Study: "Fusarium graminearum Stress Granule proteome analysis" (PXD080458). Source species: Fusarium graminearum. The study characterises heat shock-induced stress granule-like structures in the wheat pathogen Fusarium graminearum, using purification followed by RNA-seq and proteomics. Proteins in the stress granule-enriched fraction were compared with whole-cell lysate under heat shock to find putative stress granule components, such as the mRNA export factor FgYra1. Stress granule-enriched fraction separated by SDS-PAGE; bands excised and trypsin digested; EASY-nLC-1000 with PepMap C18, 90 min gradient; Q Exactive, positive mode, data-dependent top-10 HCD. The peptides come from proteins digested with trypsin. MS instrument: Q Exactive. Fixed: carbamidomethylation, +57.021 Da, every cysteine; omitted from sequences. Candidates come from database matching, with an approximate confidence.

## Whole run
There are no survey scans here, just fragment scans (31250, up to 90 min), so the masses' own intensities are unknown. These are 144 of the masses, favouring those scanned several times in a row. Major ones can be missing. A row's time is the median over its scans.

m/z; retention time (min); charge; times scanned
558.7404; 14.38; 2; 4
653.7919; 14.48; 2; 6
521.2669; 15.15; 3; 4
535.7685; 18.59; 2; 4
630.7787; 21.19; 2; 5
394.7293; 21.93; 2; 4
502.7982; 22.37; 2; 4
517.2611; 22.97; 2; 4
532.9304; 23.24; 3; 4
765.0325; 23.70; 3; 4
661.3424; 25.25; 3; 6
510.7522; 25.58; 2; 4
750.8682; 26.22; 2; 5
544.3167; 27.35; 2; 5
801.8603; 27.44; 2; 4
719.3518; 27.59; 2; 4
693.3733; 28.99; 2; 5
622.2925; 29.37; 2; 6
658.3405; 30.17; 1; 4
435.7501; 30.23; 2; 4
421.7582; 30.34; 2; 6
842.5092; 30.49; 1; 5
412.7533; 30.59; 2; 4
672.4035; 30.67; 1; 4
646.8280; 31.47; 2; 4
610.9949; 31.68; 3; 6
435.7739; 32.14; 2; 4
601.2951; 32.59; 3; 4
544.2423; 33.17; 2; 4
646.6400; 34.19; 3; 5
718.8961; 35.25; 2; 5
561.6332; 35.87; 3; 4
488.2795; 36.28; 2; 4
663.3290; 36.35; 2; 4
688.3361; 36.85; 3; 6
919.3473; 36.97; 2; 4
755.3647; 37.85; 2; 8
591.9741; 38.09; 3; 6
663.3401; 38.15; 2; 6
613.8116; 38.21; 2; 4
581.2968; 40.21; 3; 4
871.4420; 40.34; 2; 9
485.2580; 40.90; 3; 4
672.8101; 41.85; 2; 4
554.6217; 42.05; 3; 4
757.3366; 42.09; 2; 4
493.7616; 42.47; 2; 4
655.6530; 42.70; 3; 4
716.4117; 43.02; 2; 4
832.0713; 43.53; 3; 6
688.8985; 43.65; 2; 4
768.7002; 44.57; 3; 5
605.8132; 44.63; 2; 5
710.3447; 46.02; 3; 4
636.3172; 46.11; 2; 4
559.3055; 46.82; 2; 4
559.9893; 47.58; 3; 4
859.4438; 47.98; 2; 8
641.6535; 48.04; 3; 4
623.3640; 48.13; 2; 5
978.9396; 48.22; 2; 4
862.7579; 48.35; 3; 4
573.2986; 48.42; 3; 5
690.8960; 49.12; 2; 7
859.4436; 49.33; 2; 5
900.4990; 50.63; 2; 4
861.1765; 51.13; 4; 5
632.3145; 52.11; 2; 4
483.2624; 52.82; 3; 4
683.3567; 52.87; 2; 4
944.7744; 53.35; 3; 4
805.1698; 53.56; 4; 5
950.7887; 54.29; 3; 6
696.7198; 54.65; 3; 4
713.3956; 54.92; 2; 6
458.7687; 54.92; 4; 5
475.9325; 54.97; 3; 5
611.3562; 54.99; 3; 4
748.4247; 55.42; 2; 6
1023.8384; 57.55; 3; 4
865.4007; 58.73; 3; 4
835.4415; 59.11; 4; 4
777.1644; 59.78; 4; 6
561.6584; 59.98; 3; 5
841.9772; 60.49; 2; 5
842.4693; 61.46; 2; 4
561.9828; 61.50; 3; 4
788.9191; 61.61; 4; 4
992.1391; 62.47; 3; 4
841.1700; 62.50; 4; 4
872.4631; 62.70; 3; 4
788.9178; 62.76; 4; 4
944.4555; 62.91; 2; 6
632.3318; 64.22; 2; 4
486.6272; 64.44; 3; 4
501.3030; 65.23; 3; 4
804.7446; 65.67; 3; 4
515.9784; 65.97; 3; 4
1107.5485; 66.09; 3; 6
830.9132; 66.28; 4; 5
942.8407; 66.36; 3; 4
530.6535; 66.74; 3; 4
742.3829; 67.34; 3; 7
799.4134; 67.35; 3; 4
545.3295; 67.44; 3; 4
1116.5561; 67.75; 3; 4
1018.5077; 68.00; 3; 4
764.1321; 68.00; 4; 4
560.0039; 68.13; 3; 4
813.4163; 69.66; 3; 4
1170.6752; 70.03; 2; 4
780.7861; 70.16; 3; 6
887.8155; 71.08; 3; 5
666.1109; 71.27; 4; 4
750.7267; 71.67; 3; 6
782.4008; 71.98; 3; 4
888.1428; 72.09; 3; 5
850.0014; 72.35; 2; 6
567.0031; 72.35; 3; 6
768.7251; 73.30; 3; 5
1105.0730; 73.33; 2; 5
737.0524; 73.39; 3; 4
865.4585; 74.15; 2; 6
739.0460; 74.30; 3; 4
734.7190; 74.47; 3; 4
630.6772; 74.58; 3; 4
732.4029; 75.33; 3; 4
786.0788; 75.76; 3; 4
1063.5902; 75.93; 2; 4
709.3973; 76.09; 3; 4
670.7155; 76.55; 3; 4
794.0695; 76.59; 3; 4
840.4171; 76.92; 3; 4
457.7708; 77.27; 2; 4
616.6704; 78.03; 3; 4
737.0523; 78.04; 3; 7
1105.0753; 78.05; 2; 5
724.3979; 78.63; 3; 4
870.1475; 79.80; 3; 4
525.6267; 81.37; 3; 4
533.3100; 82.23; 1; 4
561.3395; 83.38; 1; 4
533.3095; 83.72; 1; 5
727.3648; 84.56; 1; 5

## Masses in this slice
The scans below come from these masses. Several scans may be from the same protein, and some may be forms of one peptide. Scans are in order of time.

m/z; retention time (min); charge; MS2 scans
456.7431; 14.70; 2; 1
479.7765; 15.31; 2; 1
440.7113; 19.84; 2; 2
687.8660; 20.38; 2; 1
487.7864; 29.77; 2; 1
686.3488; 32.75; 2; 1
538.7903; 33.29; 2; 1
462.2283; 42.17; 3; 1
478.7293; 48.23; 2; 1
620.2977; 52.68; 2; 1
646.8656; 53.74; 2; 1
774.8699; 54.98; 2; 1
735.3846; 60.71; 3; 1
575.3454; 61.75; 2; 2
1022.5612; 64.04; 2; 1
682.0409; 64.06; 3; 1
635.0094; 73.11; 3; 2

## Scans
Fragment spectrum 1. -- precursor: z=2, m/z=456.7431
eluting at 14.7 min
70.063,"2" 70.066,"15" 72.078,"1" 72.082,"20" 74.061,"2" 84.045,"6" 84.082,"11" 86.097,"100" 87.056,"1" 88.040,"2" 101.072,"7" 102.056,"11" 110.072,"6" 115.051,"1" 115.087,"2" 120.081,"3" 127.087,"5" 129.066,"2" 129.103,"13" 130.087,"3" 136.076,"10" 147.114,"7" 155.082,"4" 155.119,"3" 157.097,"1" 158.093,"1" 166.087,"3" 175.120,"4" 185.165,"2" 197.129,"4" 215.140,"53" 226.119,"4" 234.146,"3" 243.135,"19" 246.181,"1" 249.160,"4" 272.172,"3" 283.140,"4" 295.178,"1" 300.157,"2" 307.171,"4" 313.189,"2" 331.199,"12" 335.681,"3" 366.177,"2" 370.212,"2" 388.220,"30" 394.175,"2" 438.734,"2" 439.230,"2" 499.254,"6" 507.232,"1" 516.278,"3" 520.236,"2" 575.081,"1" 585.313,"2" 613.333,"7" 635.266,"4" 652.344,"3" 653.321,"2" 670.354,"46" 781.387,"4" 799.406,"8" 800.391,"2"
Best candidate: LEGPQGPSK (0.99)
Source protein: Conidiophore development protein hymA (FUG_LOCUS296877, A0A4U9F604, Gibberella zeae)
Peak labels: 147.114 = y1 +K, 234.146 = y2 +S, 331.199 = y3 +P, 388.220 = y4 +G, 516.278 = y5 +Q, 613.333 = y6 +P, 307.171 = y6²⁺, 670.354 = y7 +G, 335.681 = y7²⁺, 243.135 = b2 +LE, 300.157 = b3 +G, 129.103 = y1-H2O, 130.087 = y1-NH3, 313.189 = y3-H2O, 370.212 = y4-H2O, 499.254 = y5-NH3, 652.344 = y7-H2O, 781.387 = y8-H2O, 215.140 = a2, 127.087 = GP-CO internal, 155.082 = GP internal, 226.119 = PQ internal, 283.140 = GPQ internal, 70.066 = imm(P), 84.045 = imm(E-H2O), 84.082 = imm(K-NH3), 86.097 = imm(L/I), 101.072 = imm(Q), 102.056 = imm(E)

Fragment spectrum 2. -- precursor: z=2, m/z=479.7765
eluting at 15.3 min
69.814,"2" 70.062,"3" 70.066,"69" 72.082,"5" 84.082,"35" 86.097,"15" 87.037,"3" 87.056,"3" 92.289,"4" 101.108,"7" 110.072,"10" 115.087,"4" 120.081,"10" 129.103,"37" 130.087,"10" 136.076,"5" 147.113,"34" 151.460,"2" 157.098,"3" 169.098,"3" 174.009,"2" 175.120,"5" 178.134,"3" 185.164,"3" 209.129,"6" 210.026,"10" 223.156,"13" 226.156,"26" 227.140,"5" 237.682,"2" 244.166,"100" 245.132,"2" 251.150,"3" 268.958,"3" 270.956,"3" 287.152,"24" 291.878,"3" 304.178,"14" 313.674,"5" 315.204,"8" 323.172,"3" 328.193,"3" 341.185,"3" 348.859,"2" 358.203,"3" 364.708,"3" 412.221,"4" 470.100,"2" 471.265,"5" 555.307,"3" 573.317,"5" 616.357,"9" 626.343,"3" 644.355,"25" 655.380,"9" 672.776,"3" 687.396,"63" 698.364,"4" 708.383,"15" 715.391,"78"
Best candidate: FRPATAAPK (0.99)
Source protein: Conidiophore development protein hymA (FUG_LOCUS296877, A0A4U9F604, Gibberella zeae)
Peak labels: 147.113 = y1 +K, 244.166 = y2 +P, 315.204 = y3 +A, 655.380 = y7, 328.193 = y7²⁺, 304.178 = b2 +FR, 573.317 = b5 +PAT, 644.355 = b6 +A, 715.391 = b7 +A, 358.203 = b7²⁺, 129.103 = y1-H2O, 130.087 = y1-NH3, 226.156 = y2-H2O, 227.140 = y2-NH3, 287.152 = b2-NH3, 555.307 = b5-H2O, 626.343 = b6-H2O, 313.674 = b6-H2O²⁺, 698.364 = b7-NH3, 616.357 = a6, 687.396 = a7, 471.265 = prec-NH3²⁺, 169.098 = PA internal, 341.185 = PATA internal, 412.221 = PATAA internal, 70.066 = imm(P), 84.082 = imm(K-NH3), 101.108 = imm(K), 120.081 = imm(F)

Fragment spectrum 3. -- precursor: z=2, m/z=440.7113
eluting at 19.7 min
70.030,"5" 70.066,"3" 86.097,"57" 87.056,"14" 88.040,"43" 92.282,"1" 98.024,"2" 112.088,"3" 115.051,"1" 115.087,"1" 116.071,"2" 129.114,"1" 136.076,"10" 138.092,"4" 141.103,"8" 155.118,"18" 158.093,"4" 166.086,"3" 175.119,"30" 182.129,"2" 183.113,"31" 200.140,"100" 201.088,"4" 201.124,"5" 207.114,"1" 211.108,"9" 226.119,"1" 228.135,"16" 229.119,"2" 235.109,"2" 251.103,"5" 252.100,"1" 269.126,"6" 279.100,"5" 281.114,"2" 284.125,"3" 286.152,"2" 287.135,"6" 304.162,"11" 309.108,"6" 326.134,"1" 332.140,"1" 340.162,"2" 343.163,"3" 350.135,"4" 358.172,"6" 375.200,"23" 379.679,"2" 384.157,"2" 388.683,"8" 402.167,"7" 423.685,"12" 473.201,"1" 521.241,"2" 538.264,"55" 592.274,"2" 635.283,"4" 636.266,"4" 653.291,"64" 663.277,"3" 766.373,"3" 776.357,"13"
Best candidate: NLDYAER (0.90)
Peak labels: 175.119 = y1 +R, 304.162 = y2 +E, 375.200 = y3 +A, 538.264 = y4 +Y, 653.291 = y5 +D, 766.373 = y6 +L, 228.135 = b2 +NL, 343.163 = b3 +D, 158.093 = y1-NH3, 286.152 = y2-H2O, 287.135 = y2-NH3, 358.172 = y3-NH3, 521.241 = y4-NH3, 635.283 = y5-H2O, 636.266 = y5-NH3, 211.108 = b2-NH3, 326.134 = b3-NH3, 87.056 = a1, 200.140 = a2, 201.088 = AE internal, 201.124 = LD-CO internal, 207.114 = YA-CO internal, 229.119 = LD internal, 235.109 = YA internal, 251.103 = DY-CO internal, 279.100 = DY internal, 350.135 = DYA internal, 86.097 = imm(L/I), 88.040 = imm(D), 112.088 = imm(R-NH3), 129.114 = imm(R), 136.076 = imm(Y)

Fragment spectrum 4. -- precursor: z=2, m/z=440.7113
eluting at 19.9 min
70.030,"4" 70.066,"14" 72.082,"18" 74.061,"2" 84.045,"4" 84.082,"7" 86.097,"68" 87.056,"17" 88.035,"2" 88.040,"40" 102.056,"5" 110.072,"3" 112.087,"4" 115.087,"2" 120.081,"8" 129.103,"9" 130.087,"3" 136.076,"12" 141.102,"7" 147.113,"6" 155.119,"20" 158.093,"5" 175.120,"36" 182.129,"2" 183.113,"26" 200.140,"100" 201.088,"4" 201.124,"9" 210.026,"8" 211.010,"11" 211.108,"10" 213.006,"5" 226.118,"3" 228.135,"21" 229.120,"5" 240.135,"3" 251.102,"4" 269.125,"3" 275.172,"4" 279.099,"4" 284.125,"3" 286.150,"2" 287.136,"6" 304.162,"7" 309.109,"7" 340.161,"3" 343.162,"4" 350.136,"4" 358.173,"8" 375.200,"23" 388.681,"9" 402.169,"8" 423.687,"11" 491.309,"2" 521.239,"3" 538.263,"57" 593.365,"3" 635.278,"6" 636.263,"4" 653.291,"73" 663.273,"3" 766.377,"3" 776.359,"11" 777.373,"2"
Same precursor as scan 3 and at about the same time. Recurring here: that scan's b2, b3, y1, y2, y3, y4, y5 and y6.
Best candidate: NLDYAER (0.90)
Peak labels: 175.120 = y1 +R, 304.162 = y2 +E, 375.200 = y3 +A, 538.263 = y4 +Y, 653.291 = y5 +D, 766.377 = y6 +L, 228.135 = b2 +NL, 343.162 = b3 +D, 158.093 = y1-NH3, 286.150 = y2-H2O, 287.136 = y2-NH3, 358.173 = y3-NH3, 521.239 = y4-NH3, 635.278 = y5-H2O, 636.263 = y5-NH3, 211.108 = b2-NH3, 87.056 = a1, 200.140 = a2, 201.088 = AE internal, 201.124 = LD-CO internal, 229.120 = LD internal, 251.102 = DY-CO internal, 279.099 = DY internal, 350.136 = DYA internal, 84.045 = imm(E-H2O), 86.097 = imm(L/I), 88.040 = imm(D), 102.056 = imm(E), 112.087 = imm(R-NH3), 136.076 = imm(Y)

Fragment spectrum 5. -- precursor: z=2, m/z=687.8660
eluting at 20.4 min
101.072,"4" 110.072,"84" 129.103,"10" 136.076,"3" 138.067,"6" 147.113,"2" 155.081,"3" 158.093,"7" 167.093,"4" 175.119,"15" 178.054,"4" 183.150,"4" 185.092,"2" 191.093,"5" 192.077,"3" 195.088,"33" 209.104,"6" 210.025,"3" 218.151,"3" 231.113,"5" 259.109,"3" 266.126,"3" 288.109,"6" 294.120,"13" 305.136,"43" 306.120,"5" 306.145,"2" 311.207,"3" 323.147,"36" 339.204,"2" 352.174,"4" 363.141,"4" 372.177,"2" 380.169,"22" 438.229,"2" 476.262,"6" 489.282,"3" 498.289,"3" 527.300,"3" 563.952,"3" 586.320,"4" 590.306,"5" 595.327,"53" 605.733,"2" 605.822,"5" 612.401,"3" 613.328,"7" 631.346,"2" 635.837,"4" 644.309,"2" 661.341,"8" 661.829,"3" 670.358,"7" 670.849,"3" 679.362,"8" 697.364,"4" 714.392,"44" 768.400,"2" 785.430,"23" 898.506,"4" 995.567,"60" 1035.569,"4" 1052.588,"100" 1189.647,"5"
Best candidate: NAHGPIAPQSNIR (0.99)
Source protein: Diaminohydroxyphosphoribosylamino-pyrimidine deaminase (FUG_LOCUS187895, A0A4E9D976, Gibberella zeae)
Peak labels: 175.119 = y1 +R, 489.282 = y4 +SNI, 714.392 = y6 +PQ, 785.430 = y7 +A, 898.506 = y8 +I, 995.567 = y9 +P, 498.289 = y9²⁺, 1052.588 = y10 +G, 1189.647 = y11 +H, 595.327 = y11²⁺, 323.147 = b3 +NAH, 380.169 = b4 +G, 590.306 = b6 +PI, 661.341 = b7 +A, 697.364 = y6-NH3, 768.400 = y7-NH3, 1035.569 = y10-NH3, 586.320 = y11-H2O²⁺, 305.136 = b3-H2O, 306.120 = b3-NH3, 363.141 = b4-NH3, 158.093 = a2, 352.174 = a4, 155.081 = GP internal, 167.093 = HG-CO internal, 195.088 = HG internal, 209.104 = AH internal, 266.126 = AHG internal, 339.204 = GPIA internal, 101.072 = imm(Q), 110.072 = imm(H)

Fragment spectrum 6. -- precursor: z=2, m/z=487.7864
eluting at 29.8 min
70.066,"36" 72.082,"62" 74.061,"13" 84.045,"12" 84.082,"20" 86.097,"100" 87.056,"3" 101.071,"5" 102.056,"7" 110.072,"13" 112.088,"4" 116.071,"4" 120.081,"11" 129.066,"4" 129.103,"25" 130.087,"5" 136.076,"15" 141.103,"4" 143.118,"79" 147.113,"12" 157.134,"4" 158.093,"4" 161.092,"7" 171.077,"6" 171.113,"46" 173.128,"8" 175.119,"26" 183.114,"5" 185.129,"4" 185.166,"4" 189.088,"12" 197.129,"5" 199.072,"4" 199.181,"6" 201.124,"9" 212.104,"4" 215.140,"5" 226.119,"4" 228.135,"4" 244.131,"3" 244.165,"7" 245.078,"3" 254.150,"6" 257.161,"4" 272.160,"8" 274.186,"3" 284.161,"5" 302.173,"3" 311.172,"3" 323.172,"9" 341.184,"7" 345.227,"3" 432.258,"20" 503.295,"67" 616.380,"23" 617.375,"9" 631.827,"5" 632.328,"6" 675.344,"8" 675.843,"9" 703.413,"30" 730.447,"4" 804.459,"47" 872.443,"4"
Best candidate: AVTSIASAVR (0.99)
Source protein: Delta(24)-sterol reductase (MDCFG202_LOCUS97632, A0A9N8NFE9, Gibberella zeae)
Peak labels: 175.119 = y1 +R, 274.186 = y2 +V, 345.227 = y3 +A, 432.258 = y4 +S, 503.295 = y5 +A, 616.380 = y6 +I, 703.413 = y7 +S, 804.459 = y8 +T, 171.113 = b2 +AV, 272.160 = b3 +T, 158.093 = y1-NH3, 257.161 = y2-NH3, 254.150 = b3-H2O, 341.184 = b4-H2O, 143.118 = a2, 244.165 = a3, 157.134 = IA-CO internal, 161.092 = TS-CO internal, 171.077 = TS-H2O internal, 173.128 = VT-CO internal, 183.114 = VT-H2O internal, 185.129 = IA internal, 189.088 = TS internal, 201.124 = VT internal, 284.161 = TSI-H2O internal, 302.173 = TSI internal, 72.082 = imm(V), 74.061 = imm(T), 86.097 = imm(L/I), 112.088 = imm(R-NH3)

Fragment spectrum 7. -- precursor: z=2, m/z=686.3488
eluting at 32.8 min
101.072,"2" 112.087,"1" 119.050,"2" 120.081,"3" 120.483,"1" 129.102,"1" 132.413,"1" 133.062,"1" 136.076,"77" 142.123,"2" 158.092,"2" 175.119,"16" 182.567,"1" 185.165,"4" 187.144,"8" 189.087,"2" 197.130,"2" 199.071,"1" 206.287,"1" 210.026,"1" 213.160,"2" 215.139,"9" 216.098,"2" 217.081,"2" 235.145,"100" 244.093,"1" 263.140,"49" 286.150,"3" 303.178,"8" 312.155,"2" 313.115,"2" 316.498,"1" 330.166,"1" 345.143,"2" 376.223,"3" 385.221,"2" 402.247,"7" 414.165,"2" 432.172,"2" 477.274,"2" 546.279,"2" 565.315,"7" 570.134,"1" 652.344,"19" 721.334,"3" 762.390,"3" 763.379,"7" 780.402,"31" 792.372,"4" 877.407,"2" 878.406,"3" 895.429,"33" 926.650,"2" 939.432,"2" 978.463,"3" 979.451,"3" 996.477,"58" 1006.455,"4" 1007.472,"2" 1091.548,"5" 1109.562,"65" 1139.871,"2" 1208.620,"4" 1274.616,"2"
Best candidate: YVLTDQSYVQR (0.99)
Source protein: Diaminohydroxyphosphoribosylamino-pyrimidine deaminase (FUG_LOCUS187895, A0A4E9D976, Gibberella zeae)
Peak labels: 175.119 = y1 +R, 303.178 = y2 +Q, 402.247 = y3 +V, 565.315 = y4 +Y, 652.344 = y5 +S, 780.402 = y6 +Q, 895.429 = y7 +D, 996.477 = y8 +T, 1109.562 = y9 +L, 1208.620 = y10 +V, 263.140 = b2 +YV, 376.223 = b3 +L, 477.274 = b4 +T, 158.092 = y1-NH3, 286.150 = y2-NH3, 385.221 = y3-NH3, 762.390 = y6-H2O, 763.379 = y6-NH3, 878.406 = y7-NH3, 978.463 = y8-H2O, 979.451 = y8-NH3, 1091.548 = y9-H2O, 546.279 = y9-H2O²⁺, 235.145 = a2, 185.165 = VL-CO internal, 187.144 = LT-CO internal, 189.087 = TD-CO internal, 197.130 = LT-H2O internal, 199.071 = TD-H2O internal, 213.160 = VL internal, 215.139 = LT internal, 216.098 = QS internal, 217.081 = TD internal, 244.093 = DQ internal, 312.155 = LTD-H2O internal, 330.166 = LTD internal, 345.143 = TDQ internal, 432.172 = TDQS internal, 101.072 = imm(Q), 112.087 = imm(R-NH3), 136.076 = imm(Y)

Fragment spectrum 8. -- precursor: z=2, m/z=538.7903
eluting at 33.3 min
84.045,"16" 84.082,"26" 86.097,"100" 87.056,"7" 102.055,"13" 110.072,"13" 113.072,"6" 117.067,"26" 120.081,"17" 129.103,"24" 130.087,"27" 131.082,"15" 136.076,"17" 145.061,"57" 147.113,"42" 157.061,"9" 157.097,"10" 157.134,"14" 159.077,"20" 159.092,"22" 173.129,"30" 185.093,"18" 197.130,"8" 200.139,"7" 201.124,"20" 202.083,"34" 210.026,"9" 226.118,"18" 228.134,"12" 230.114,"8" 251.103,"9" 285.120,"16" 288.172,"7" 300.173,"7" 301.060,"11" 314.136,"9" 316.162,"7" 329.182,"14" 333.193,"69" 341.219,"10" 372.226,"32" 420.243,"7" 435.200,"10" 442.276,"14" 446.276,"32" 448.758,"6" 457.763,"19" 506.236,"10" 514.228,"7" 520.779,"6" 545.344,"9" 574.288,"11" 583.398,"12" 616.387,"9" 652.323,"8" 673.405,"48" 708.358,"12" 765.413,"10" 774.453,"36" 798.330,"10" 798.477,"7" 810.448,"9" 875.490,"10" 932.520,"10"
Best candidate: SGGTTGAVIWK (0.99)
Source protein: Diaminohydroxyphosphoribosylamino-pyrimidine deaminase (FUG_LOCUS187895, A0A4E9D976, Gibberella zeae)
Peak labels: 147.113 = y1 +K, 333.193 = y2 +W, 446.276 = y3 +I, 545.344 = y4 +V, 616.387 = y5 +A, 673.405 = y6 +G, 774.453 = y7 +T, 932.520 = y9 +GT, 145.061 = b2 +SG, 202.083 = b3 +G, 129.103 = y1-H2O, 130.087 = y1-NH3, 316.162 = y2-NH3, 457.763 = y9-H2O²⁺, 285.120 = b4-H2O, 514.228 = b7-H2O, 117.067 = a2, 131.082 = GT-CO internal, 159.077 = GT internal, 228.134 = GAV internal, 230.114 = TGA internal, 300.173 = IW internal, 329.182 = TGAV internal, 341.219 = GAVI internal, 84.082 = imm(K-NH3), 86.097 = imm(L/I), 159.092 = imm(W)

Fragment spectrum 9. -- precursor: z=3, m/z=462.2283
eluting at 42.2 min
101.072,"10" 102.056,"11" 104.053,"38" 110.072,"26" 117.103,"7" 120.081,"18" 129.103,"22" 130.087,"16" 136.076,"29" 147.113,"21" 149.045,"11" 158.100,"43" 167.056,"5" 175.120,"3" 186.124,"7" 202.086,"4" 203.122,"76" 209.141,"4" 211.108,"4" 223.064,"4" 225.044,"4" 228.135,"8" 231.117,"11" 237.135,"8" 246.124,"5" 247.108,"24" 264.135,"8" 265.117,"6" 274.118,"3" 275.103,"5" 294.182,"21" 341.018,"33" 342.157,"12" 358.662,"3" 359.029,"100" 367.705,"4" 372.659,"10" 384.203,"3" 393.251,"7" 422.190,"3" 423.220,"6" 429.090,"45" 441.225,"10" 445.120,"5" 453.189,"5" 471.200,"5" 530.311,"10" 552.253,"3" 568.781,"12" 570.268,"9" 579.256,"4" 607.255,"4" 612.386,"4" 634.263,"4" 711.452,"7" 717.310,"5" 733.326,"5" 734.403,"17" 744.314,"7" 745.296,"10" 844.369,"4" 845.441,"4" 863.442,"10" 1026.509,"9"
Best candidate: MVQYEGFHVFK (0.99)
Source protein: Conidiophore development protein hymA (FUG_LOCUS296877, A0A4U9F604, Gibberella zeae)
Peak labels: 147.113 = y1 +K, 294.182 = y2 +F, 393.251 = y3 +V, 530.311 = y4 +H, 734.403 = y6 +GF, 367.705 = y6²⁺, 863.442 = y7 +E, 1026.509 = y8 +Y, 231.117 = b2 +MV, 129.103 = y1-H2O, 130.087 = y1-NH3, 845.441 = y7-H2O, 423.220 = y7-H2O²⁺, 568.781 = y9-H2O²⁺, 634.263 = b5-NH3, 203.122 = a2, 209.141 = HV-CO internal, 228.135 = VQ internal, 237.135 = HV internal, 342.157 = GFH internal, 384.203 = FHV internal, 441.225 = GFHV internal, 471.200 = EGFH internal, 101.072 = imm(Q), 102.056 = imm(E), 104.053 = imm(M), 110.072 = imm(H), 120.081 = imm(F), 136.076 = imm(Y)

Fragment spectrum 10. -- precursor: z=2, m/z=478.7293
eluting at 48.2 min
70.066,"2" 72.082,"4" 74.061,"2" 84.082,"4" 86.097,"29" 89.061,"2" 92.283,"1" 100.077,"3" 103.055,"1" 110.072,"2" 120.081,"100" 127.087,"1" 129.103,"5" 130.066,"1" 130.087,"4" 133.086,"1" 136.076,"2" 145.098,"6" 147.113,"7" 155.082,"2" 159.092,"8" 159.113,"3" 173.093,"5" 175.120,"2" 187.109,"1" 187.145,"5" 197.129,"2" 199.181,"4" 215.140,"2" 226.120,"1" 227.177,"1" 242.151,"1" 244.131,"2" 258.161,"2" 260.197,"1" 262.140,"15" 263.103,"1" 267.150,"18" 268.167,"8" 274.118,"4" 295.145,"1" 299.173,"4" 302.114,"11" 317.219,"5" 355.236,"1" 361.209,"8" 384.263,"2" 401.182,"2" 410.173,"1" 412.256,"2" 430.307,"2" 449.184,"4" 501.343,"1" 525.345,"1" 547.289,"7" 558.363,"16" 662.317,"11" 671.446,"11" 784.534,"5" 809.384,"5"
Best candidate: FFDWVDK (0.99)
Source protein: Conidiophore development protein hymA (FUG_LOCUS296877, A0A4U9F604, Gibberella zeae)
Peak labels: 147.113 = y1 +K, 262.140 = y2 +D, 361.209 = y3 +V, 547.289 = y4 +W, 662.317 = y5 +D, 809.384 = y6 +F, 295.145 = b2 +FF, 410.173 = b3 +D, 129.103 = y1-H2O, 130.087 = y1-NH3, 244.131 = y2-H2O, 267.150 = a2, 263.103 = FD internal, 274.118 = DW-CO internal, 302.114 = DW internal, 401.182 = DWV internal, 449.184 = FDW internal, 72.082 = imm(V), 84.082 = imm(K-NH3), 120.081 = imm(F), 159.092 = imm(W)
Apparently also in the isolation window: ATLIGAIGLK, 2+, precursor 478.81. Ions: 173.093 = b2, 260.197 = y2, 317.219 = y3, 430.307 = y4, 501.343 = y5, 558.363 = y6, 671.446 = y7, 784.534 = y8

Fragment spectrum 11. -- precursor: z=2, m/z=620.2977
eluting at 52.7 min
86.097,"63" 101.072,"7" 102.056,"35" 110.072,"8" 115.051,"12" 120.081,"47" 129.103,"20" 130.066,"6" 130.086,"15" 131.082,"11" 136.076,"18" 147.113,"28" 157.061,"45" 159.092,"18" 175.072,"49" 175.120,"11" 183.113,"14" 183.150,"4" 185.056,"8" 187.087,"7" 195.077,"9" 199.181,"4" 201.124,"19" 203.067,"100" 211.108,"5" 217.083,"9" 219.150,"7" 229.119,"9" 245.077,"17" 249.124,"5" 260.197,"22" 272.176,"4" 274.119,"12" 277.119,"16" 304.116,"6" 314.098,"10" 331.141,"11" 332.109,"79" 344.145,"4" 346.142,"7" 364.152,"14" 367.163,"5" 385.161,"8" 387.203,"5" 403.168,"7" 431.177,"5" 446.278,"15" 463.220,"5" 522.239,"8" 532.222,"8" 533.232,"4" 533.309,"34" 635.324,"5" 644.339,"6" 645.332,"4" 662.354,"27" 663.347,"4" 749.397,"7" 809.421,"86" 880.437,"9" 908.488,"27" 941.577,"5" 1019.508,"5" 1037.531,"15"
Best candidate: SDEVFESWLK (0.99)
Source protein: Diaminohydroxyphosphoribosylamino-pyrimidine deaminase (FUG_LOCUS187895, A0A4E9D976, Gibberella zeae)
Peak labels: 147.113 = y1 +K, 260.197 = y2 +L, 446.278 = y3 +W, 533.309 = y4 +S, 662.354 = y5 +E, 809.421 = y6 +F, 908.488 = y7 +V, 1037.531 = y8 +E, 203.067 = b2 +SD, 332.109 = b3 +E, 431.177 = b4 +V, 129.103 = y1-H2O, 130.086 = y1-NH3, 644.339 = y5-H2O, 185.056 = b2-H2O, 314.098 = b3-H2O, 175.072 = a2, 304.116 = a3, 201.124 = EV-CO internal, 211.108 = EV-H2O internal, 217.083 = ES internal, 229.119 = EV internal, 245.077 = DE internal, 249.124 = FE-CO internal, 274.119 = SW internal, 277.119 = FE internal, 344.145 = DEV internal, 346.142 = FES-H2O internal, 364.152 = FES internal, 387.203 = SWL internal, 463.220 = VFES internal, 86.097 = imm(L/I), 102.056 = imm(E), 120.081 = imm(F), 159.092 = imm(W)

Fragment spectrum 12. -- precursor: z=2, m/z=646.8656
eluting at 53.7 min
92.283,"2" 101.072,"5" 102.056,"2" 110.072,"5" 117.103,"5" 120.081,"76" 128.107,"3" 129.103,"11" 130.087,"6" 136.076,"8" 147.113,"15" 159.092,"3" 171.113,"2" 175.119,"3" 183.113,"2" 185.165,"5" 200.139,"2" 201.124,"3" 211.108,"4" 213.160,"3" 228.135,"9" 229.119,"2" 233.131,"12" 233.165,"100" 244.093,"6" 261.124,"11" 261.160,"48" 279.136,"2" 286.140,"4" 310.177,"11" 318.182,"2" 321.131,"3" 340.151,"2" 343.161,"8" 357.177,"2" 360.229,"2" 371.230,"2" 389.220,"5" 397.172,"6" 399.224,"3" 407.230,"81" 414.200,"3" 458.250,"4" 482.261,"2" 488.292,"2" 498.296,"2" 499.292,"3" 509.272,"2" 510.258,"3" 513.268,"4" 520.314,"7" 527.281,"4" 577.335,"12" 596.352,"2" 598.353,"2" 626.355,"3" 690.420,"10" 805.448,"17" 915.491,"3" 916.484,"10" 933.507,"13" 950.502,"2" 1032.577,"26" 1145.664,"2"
Best candidate: FIVQDLGLPYK (0.99)
Source protein: Delta(24)-sterol reductase (MDCFG202_LOCUS97632, A0A9N8NFE9, Gibberella zeae)
Peak labels: 147.113 = y1 +K, 310.177 = y2 +Y, 407.230 = y3 +P, 520.314 = y4 +L, 577.335 = y5 +G, 690.420 = y6 +L, 805.448 = y7 +D, 933.507 = y8 +Q, 1032.577 = y9 +V, 1145.664 = y10 +I, 261.160 = b2 +FI, 360.229 = b3 +V, 488.292 = b4 +Q, 129.103 = y1-H2O, 130.087 = y1-NH3, 389.220 = y3-H2O, 915.491 = y8-H2O, 916.484 = y8-NH3, 458.250 = y8-H2O²⁺, 233.165 = a2, 171.113 = LG internal, 185.165 = IV-CO internal, 200.139 = VQ-CO internal, 201.124 = DL-CO internal, 213.160 = IV internal, 228.135 = VQ internal, 229.119 = DL internal, 233.131 = PY-CO internal, 244.093 = QD internal, 261.124 = PY internal, 286.140 = DLG internal, 343.161 = VQD internal, 357.177 = QDL internal, 399.224 = DLGL internal, 414.200 = QDLG internal, 101.072 = imm(Q), 120.081 = imm(F), 136.076 = imm(Y)

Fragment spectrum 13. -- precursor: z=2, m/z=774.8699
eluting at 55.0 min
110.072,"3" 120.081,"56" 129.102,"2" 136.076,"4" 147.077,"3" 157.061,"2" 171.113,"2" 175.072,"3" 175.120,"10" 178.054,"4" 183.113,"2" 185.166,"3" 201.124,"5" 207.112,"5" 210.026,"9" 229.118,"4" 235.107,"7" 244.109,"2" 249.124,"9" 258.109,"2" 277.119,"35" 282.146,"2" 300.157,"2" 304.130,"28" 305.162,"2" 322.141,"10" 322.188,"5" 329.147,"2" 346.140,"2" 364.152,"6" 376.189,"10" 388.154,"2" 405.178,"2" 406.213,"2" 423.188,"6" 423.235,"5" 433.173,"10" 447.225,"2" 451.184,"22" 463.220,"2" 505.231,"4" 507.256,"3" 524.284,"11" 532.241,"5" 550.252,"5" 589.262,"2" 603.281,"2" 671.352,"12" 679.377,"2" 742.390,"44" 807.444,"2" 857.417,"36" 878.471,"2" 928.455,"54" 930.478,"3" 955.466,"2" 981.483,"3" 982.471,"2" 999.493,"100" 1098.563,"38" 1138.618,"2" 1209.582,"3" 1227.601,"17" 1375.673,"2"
Best candidate: SSFEVAADAFTTFR (0.99)
Source protein: Conidiophore development protein hymA (FUG_LOCUS296877, A0A4U9F604, Gibberella zeae)
Peak labels: 175.120 = y1 +R, 322.188 = y2 +F, 423.235 = y3 +T, 524.284 = y4 +T, 671.352 = y5 +F, 742.390 = y6 +A, 857.417 = y7 +D, 928.455 = y8 +A, 999.493 = y9 +A, 1098.563 = y10 +V, 1227.601 = y11 +E, 175.072 = b2 +SS, 322.141 = b3 +F, 451.184 = b4 +E, 550.252 = b5 +V, 305.162 = y2-NH3, 406.213 = y3-NH3, 507.256 = y4-NH3, 981.483 = y9-H2O, 982.471 = y9-NH3, 1209.582 = y11-H2O, 157.061 = b2-H2O, 304.130 = b3-H2O, 433.173 = b4-H2O, 532.241 = b5-H2O, 603.281 = b6-H2O, 147.077 = a2, 423.188 = a4, 171.113 = VA internal, 201.124 = EV-CO internal, 207.112 = SF-CO internal, 229.118 = EV internal, 235.107 = SF internal, 249.124 = FT internal, 258.109 = AAD internal, 277.119 = FE internal, 282.146 = EVA-H2O internal, 300.157 = EVA internal, 329.147 = AADA internal, 346.140 = SFE-H2O internal, 364.152 = SFE internal, 376.189 = FEV internal, 405.178 = ADAF internal, 447.225 = FEVA internal, 463.220 = SFEV internal, 120.081 = imm(F)

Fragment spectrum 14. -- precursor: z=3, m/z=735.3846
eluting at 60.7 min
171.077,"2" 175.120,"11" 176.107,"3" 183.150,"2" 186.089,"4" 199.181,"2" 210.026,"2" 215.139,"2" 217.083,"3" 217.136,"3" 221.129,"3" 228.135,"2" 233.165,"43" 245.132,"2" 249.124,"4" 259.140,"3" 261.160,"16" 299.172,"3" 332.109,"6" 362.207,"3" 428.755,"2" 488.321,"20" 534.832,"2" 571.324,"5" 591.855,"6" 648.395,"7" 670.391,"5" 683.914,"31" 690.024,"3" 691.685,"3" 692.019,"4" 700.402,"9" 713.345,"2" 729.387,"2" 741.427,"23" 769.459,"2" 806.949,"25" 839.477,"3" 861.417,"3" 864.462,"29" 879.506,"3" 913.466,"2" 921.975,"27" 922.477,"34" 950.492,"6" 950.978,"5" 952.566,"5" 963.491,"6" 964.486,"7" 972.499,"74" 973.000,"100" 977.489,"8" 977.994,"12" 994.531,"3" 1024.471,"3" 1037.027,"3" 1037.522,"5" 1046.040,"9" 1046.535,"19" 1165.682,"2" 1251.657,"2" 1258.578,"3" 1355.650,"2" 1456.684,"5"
Best candidate: LFTDDMDALNVLRPDVITR (0.99)
Source protein: cysteine--tRNA ligase (MDCFG202_LOCUS273941, A0A9N8WR70, Gibberella zeae)
Peak labels: 175.120 = y1 +R, 488.321 = y4 +VIT, 700.402 = y6 +PD, 428.755 = y7²⁺ +R, 534.832 = y9²⁺ +VL, 591.855 = y10²⁺ +N, 648.395 = y11²⁺ +L, 683.914 = y12²⁺ +A, 741.427 = y13²⁺ +D, 806.949 = y14²⁺ +M, 864.462 = y15²⁺ +D, 921.975 = y16²⁺ +D, 972.499 = y17²⁺ +T, 1046.040 = y18²⁺ +F, 261.160 = b2 +LF, 362.207 = b3 +T, 259.140 = y2-NH3, 839.477 = y7-NH3, 952.566 = y8-NH3, 1165.682 = y10-NH3, 913.466 = y16-NH3²⁺, 963.491 = y17-H2O²⁺, 1037.027 = y18-H2O²⁺, 1037.522 = y18-NH3²⁺, 233.165 = a2, 729.387 = prec-H2O³⁺, 215.139 = IT internal, 217.083 = TD internal, 221.129 = FT-CO internal, 228.135 = LN internal, 249.124 = FT internal, 299.172 = ALN internal, 332.109 = TDD internal, 922.477 = y16²⁺+i, 973.000 = y17²⁺+i, 1046.535 = y18²⁺+i

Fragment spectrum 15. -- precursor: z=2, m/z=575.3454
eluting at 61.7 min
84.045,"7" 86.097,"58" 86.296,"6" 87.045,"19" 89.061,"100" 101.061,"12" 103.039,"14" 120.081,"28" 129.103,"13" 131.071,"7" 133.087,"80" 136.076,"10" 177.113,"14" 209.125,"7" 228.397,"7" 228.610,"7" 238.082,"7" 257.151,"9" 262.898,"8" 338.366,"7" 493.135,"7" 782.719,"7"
Best candidate: unknown

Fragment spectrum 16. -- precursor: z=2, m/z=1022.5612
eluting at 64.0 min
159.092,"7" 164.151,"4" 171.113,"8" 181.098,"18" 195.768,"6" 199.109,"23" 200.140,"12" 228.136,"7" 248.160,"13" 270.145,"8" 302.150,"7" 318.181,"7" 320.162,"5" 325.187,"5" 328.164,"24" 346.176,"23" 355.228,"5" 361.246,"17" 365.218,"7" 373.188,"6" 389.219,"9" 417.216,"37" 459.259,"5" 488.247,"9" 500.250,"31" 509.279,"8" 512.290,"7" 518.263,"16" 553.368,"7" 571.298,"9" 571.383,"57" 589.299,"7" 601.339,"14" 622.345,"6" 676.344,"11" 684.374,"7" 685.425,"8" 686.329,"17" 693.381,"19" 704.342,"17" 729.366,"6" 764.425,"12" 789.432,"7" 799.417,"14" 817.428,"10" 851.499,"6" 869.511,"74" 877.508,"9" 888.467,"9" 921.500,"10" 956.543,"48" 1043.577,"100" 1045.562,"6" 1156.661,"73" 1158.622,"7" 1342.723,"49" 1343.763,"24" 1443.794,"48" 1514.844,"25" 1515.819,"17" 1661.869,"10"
Best candidate: IAPTFATWLSSPSNPILTK (0.99)
Source protein: Diaminohydroxyphosphoribosylamino-pyrimidine deaminase (FUG_LOCUS187895, A0A4E9D976, Gibberella zeae)
Peak labels: 248.160 = y2 +TK, 361.246 = y3 +L, 571.383 = y5 +PI, 685.425 = y6 +N, 869.511 = y8 +PS, 956.543 = y9 +S, 1043.577 = y10 +S, 1156.661 = y11 +L, 1342.723 = y12 +W, 1443.794 = y13 +T, 1514.844 = y14 +A, 601.339 = b6, 888.467 = b8 +TW, 553.368 = y5-H2O, 851.499 = y8-H2O, 921.500 = y17-H2O²⁺, 365.218 = b4-H2O, 512.290 = b5-H2O, 684.374 = b7-H2O, 171.113 = PT-CO internal, 181.098 = PT-H2O internal, 199.109 = PT internal, 270.145 = APT internal, 302.150 = TFA-H2O internal, 320.162 = TFA internal, 325.187 = NPI internal, 328.164 = PTF-H2O internal, 346.176 = PTF internal, 417.216 = APTF internal, 518.263 = PTFAT internal, 704.342 = PTFATW internal, 159.092 = imm(W)

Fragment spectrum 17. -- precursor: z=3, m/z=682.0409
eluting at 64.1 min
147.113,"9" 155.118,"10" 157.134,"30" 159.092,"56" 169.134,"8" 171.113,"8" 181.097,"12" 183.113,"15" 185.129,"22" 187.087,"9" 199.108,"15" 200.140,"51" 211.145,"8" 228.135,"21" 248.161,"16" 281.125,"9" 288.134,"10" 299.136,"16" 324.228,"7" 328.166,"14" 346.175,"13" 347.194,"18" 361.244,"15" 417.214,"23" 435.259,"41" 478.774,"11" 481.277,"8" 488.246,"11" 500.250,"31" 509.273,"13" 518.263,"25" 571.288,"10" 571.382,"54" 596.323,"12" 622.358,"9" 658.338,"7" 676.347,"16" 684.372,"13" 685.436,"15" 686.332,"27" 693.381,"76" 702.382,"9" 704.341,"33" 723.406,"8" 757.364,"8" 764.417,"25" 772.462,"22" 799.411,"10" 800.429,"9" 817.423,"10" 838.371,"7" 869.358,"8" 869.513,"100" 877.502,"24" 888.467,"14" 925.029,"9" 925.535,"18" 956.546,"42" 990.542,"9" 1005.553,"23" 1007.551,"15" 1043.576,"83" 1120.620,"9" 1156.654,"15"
The same neutral mass as scan 16, at another charge and at about the same time. Shared peaks include scan 16's y2, y3, y5, y6, y8, y9, y10 and y11.
Best candidate: IAPTFATWLSSPSNPILTK (0.99)
Source protein: Diaminohydroxyphosphoribosylamino-pyrimidine deaminase (FUG_LOCUS187895, A0A4E9D976, Gibberella zeae)
Peak labels: 147.113 = y1 +K, 248.161 = y2 +T, 361.244 = y3 +L, 571.382 = y5 +PI, 685.436 = y6 +N, 772.462 = y7 +S, 869.513 = y8 +P, 435.259 = y8²⁺, 956.546 = y9 +S, 478.774 = y9²⁺, 1043.576 = y10 +S, 1156.654 = y11 +L, 185.129 = b2 +IA, 702.382 = b7, 888.467 = b8 +W, 684.372 = b7-H2O, 157.134 = a2, 171.113 = PT-CO internal, 181.097 = PT-H2O internal, 199.108 = PT internal, 211.145 = PI internal, 281.125 = PSN-H2O internal, 288.134 = TW internal, 299.136 = PSN internal, 324.228 = PIL internal, 328.166 = PTF-H2O internal, 346.175 = PTF internal, 417.214 = APTF internal, 509.273 = PSNPI internal, 518.263 = PTFAT internal, 622.358 = PSNPIL internal, 704.341 = PTFATW internal, 159.092 = imm(W)

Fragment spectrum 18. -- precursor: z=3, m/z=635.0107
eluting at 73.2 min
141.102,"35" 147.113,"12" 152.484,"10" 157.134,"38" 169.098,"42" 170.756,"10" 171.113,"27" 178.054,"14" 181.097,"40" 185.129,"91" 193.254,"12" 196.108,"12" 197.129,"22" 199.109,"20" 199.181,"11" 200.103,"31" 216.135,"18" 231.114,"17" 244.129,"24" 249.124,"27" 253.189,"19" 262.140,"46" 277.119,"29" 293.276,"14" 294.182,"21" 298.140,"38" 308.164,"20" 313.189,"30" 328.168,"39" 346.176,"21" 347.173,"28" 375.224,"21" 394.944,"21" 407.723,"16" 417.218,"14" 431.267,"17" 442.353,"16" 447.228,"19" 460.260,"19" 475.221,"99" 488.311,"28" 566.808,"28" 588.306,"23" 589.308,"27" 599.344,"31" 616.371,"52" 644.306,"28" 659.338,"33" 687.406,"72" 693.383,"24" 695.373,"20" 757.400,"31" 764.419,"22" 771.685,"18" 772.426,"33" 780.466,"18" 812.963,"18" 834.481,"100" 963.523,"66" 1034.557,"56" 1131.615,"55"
Best candidate: no confident match

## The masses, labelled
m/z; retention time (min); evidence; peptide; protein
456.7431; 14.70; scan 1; LEGPQGPSK; Conidiophore development protein hymA (A0A4U9F604)
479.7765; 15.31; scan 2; FRPATAAPK; Conidiophore development protein hymA (A0A4U9F604)
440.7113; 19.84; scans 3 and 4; NLDYAER; -
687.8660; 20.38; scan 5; NAHGPIAPQSNIR; Diaminohydroxyphosphoribosylamino-pyrimidine deaminase (A0A4E9D976)
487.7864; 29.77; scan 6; AVTSIASAVR; Delta(24)-sterol reductase (A0A9N8NFE9)
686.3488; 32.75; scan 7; YVLTDQSYVQR; Diaminohydroxyphosphoribosylamino-pyrimidine deaminase (A0A4E9D976)
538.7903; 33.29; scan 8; SGGTTGAVIWK; Diaminohydroxyphosphoribosylamino-pyrimidine deaminase (A0A4E9D976)
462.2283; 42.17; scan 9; MVQYEGFHVFK; Conidiophore development protein hymA (A0A4U9F604)
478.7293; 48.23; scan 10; FFDWVDK; Conidiophore development protein hymA (A0A4U9F604)
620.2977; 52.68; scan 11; SDEVFESWLK; Diaminohydroxyphosphoribosylamino-pyrimidine deaminase (A0A4E9D976)
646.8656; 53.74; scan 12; FIVQDLGLPYK; Delta(24)-sterol reductase (A0A9N8NFE9)
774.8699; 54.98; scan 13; SSFEVAADAFTTFR; Conidiophore development protein hymA (A0A4U9F604)
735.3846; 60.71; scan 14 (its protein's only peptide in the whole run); LFTDDMDALNVLRPDVITR; cysteine--tRNA ligase (A0A9N8WR70) (rests on one peptide)
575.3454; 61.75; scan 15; no label; -
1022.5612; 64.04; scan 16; IAPTFATWLSSPSNPILTK; Diaminohydroxyphosphoribosylamino-pyrimidine deaminase (A0A4E9D976)
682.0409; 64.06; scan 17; IAPTFATWLSSPSNPILTK; Diaminohydroxyphosphoribosylamino-pyrimidine deaminase (A0A4E9D976)
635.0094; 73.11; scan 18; no label; -

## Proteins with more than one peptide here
- Scans 1, 2, 9, 10 and 13: 5 peptides of Conidiophore development protein hymA (FUG_LOCUS296877, A0A4U9F604, Gibberella zeae). These scans cover residues 27-35, 108-116, 199-219 and 300-310 of its 373 residues.
- Scans 5, 7, 8, 11, 16 and 17: 5 peptides of Diaminohydroxyphosphoribosylamino-pyrimidine deaminase (FUG_LOCUS187895, A0A4E9D976, Gibberella zeae). These scans cover residues 68-97, 127-137, 168-180 and 258-267 of its 305 residues.
- Scans 6 and 12: 2 peptides of Delta(24)-sterol reductase (MDCFG202_LOCUS97632, A0A9N8NFE9, Gibberella zeae). These scans cover residues 499-508 and 817-827 of its 1006 residues.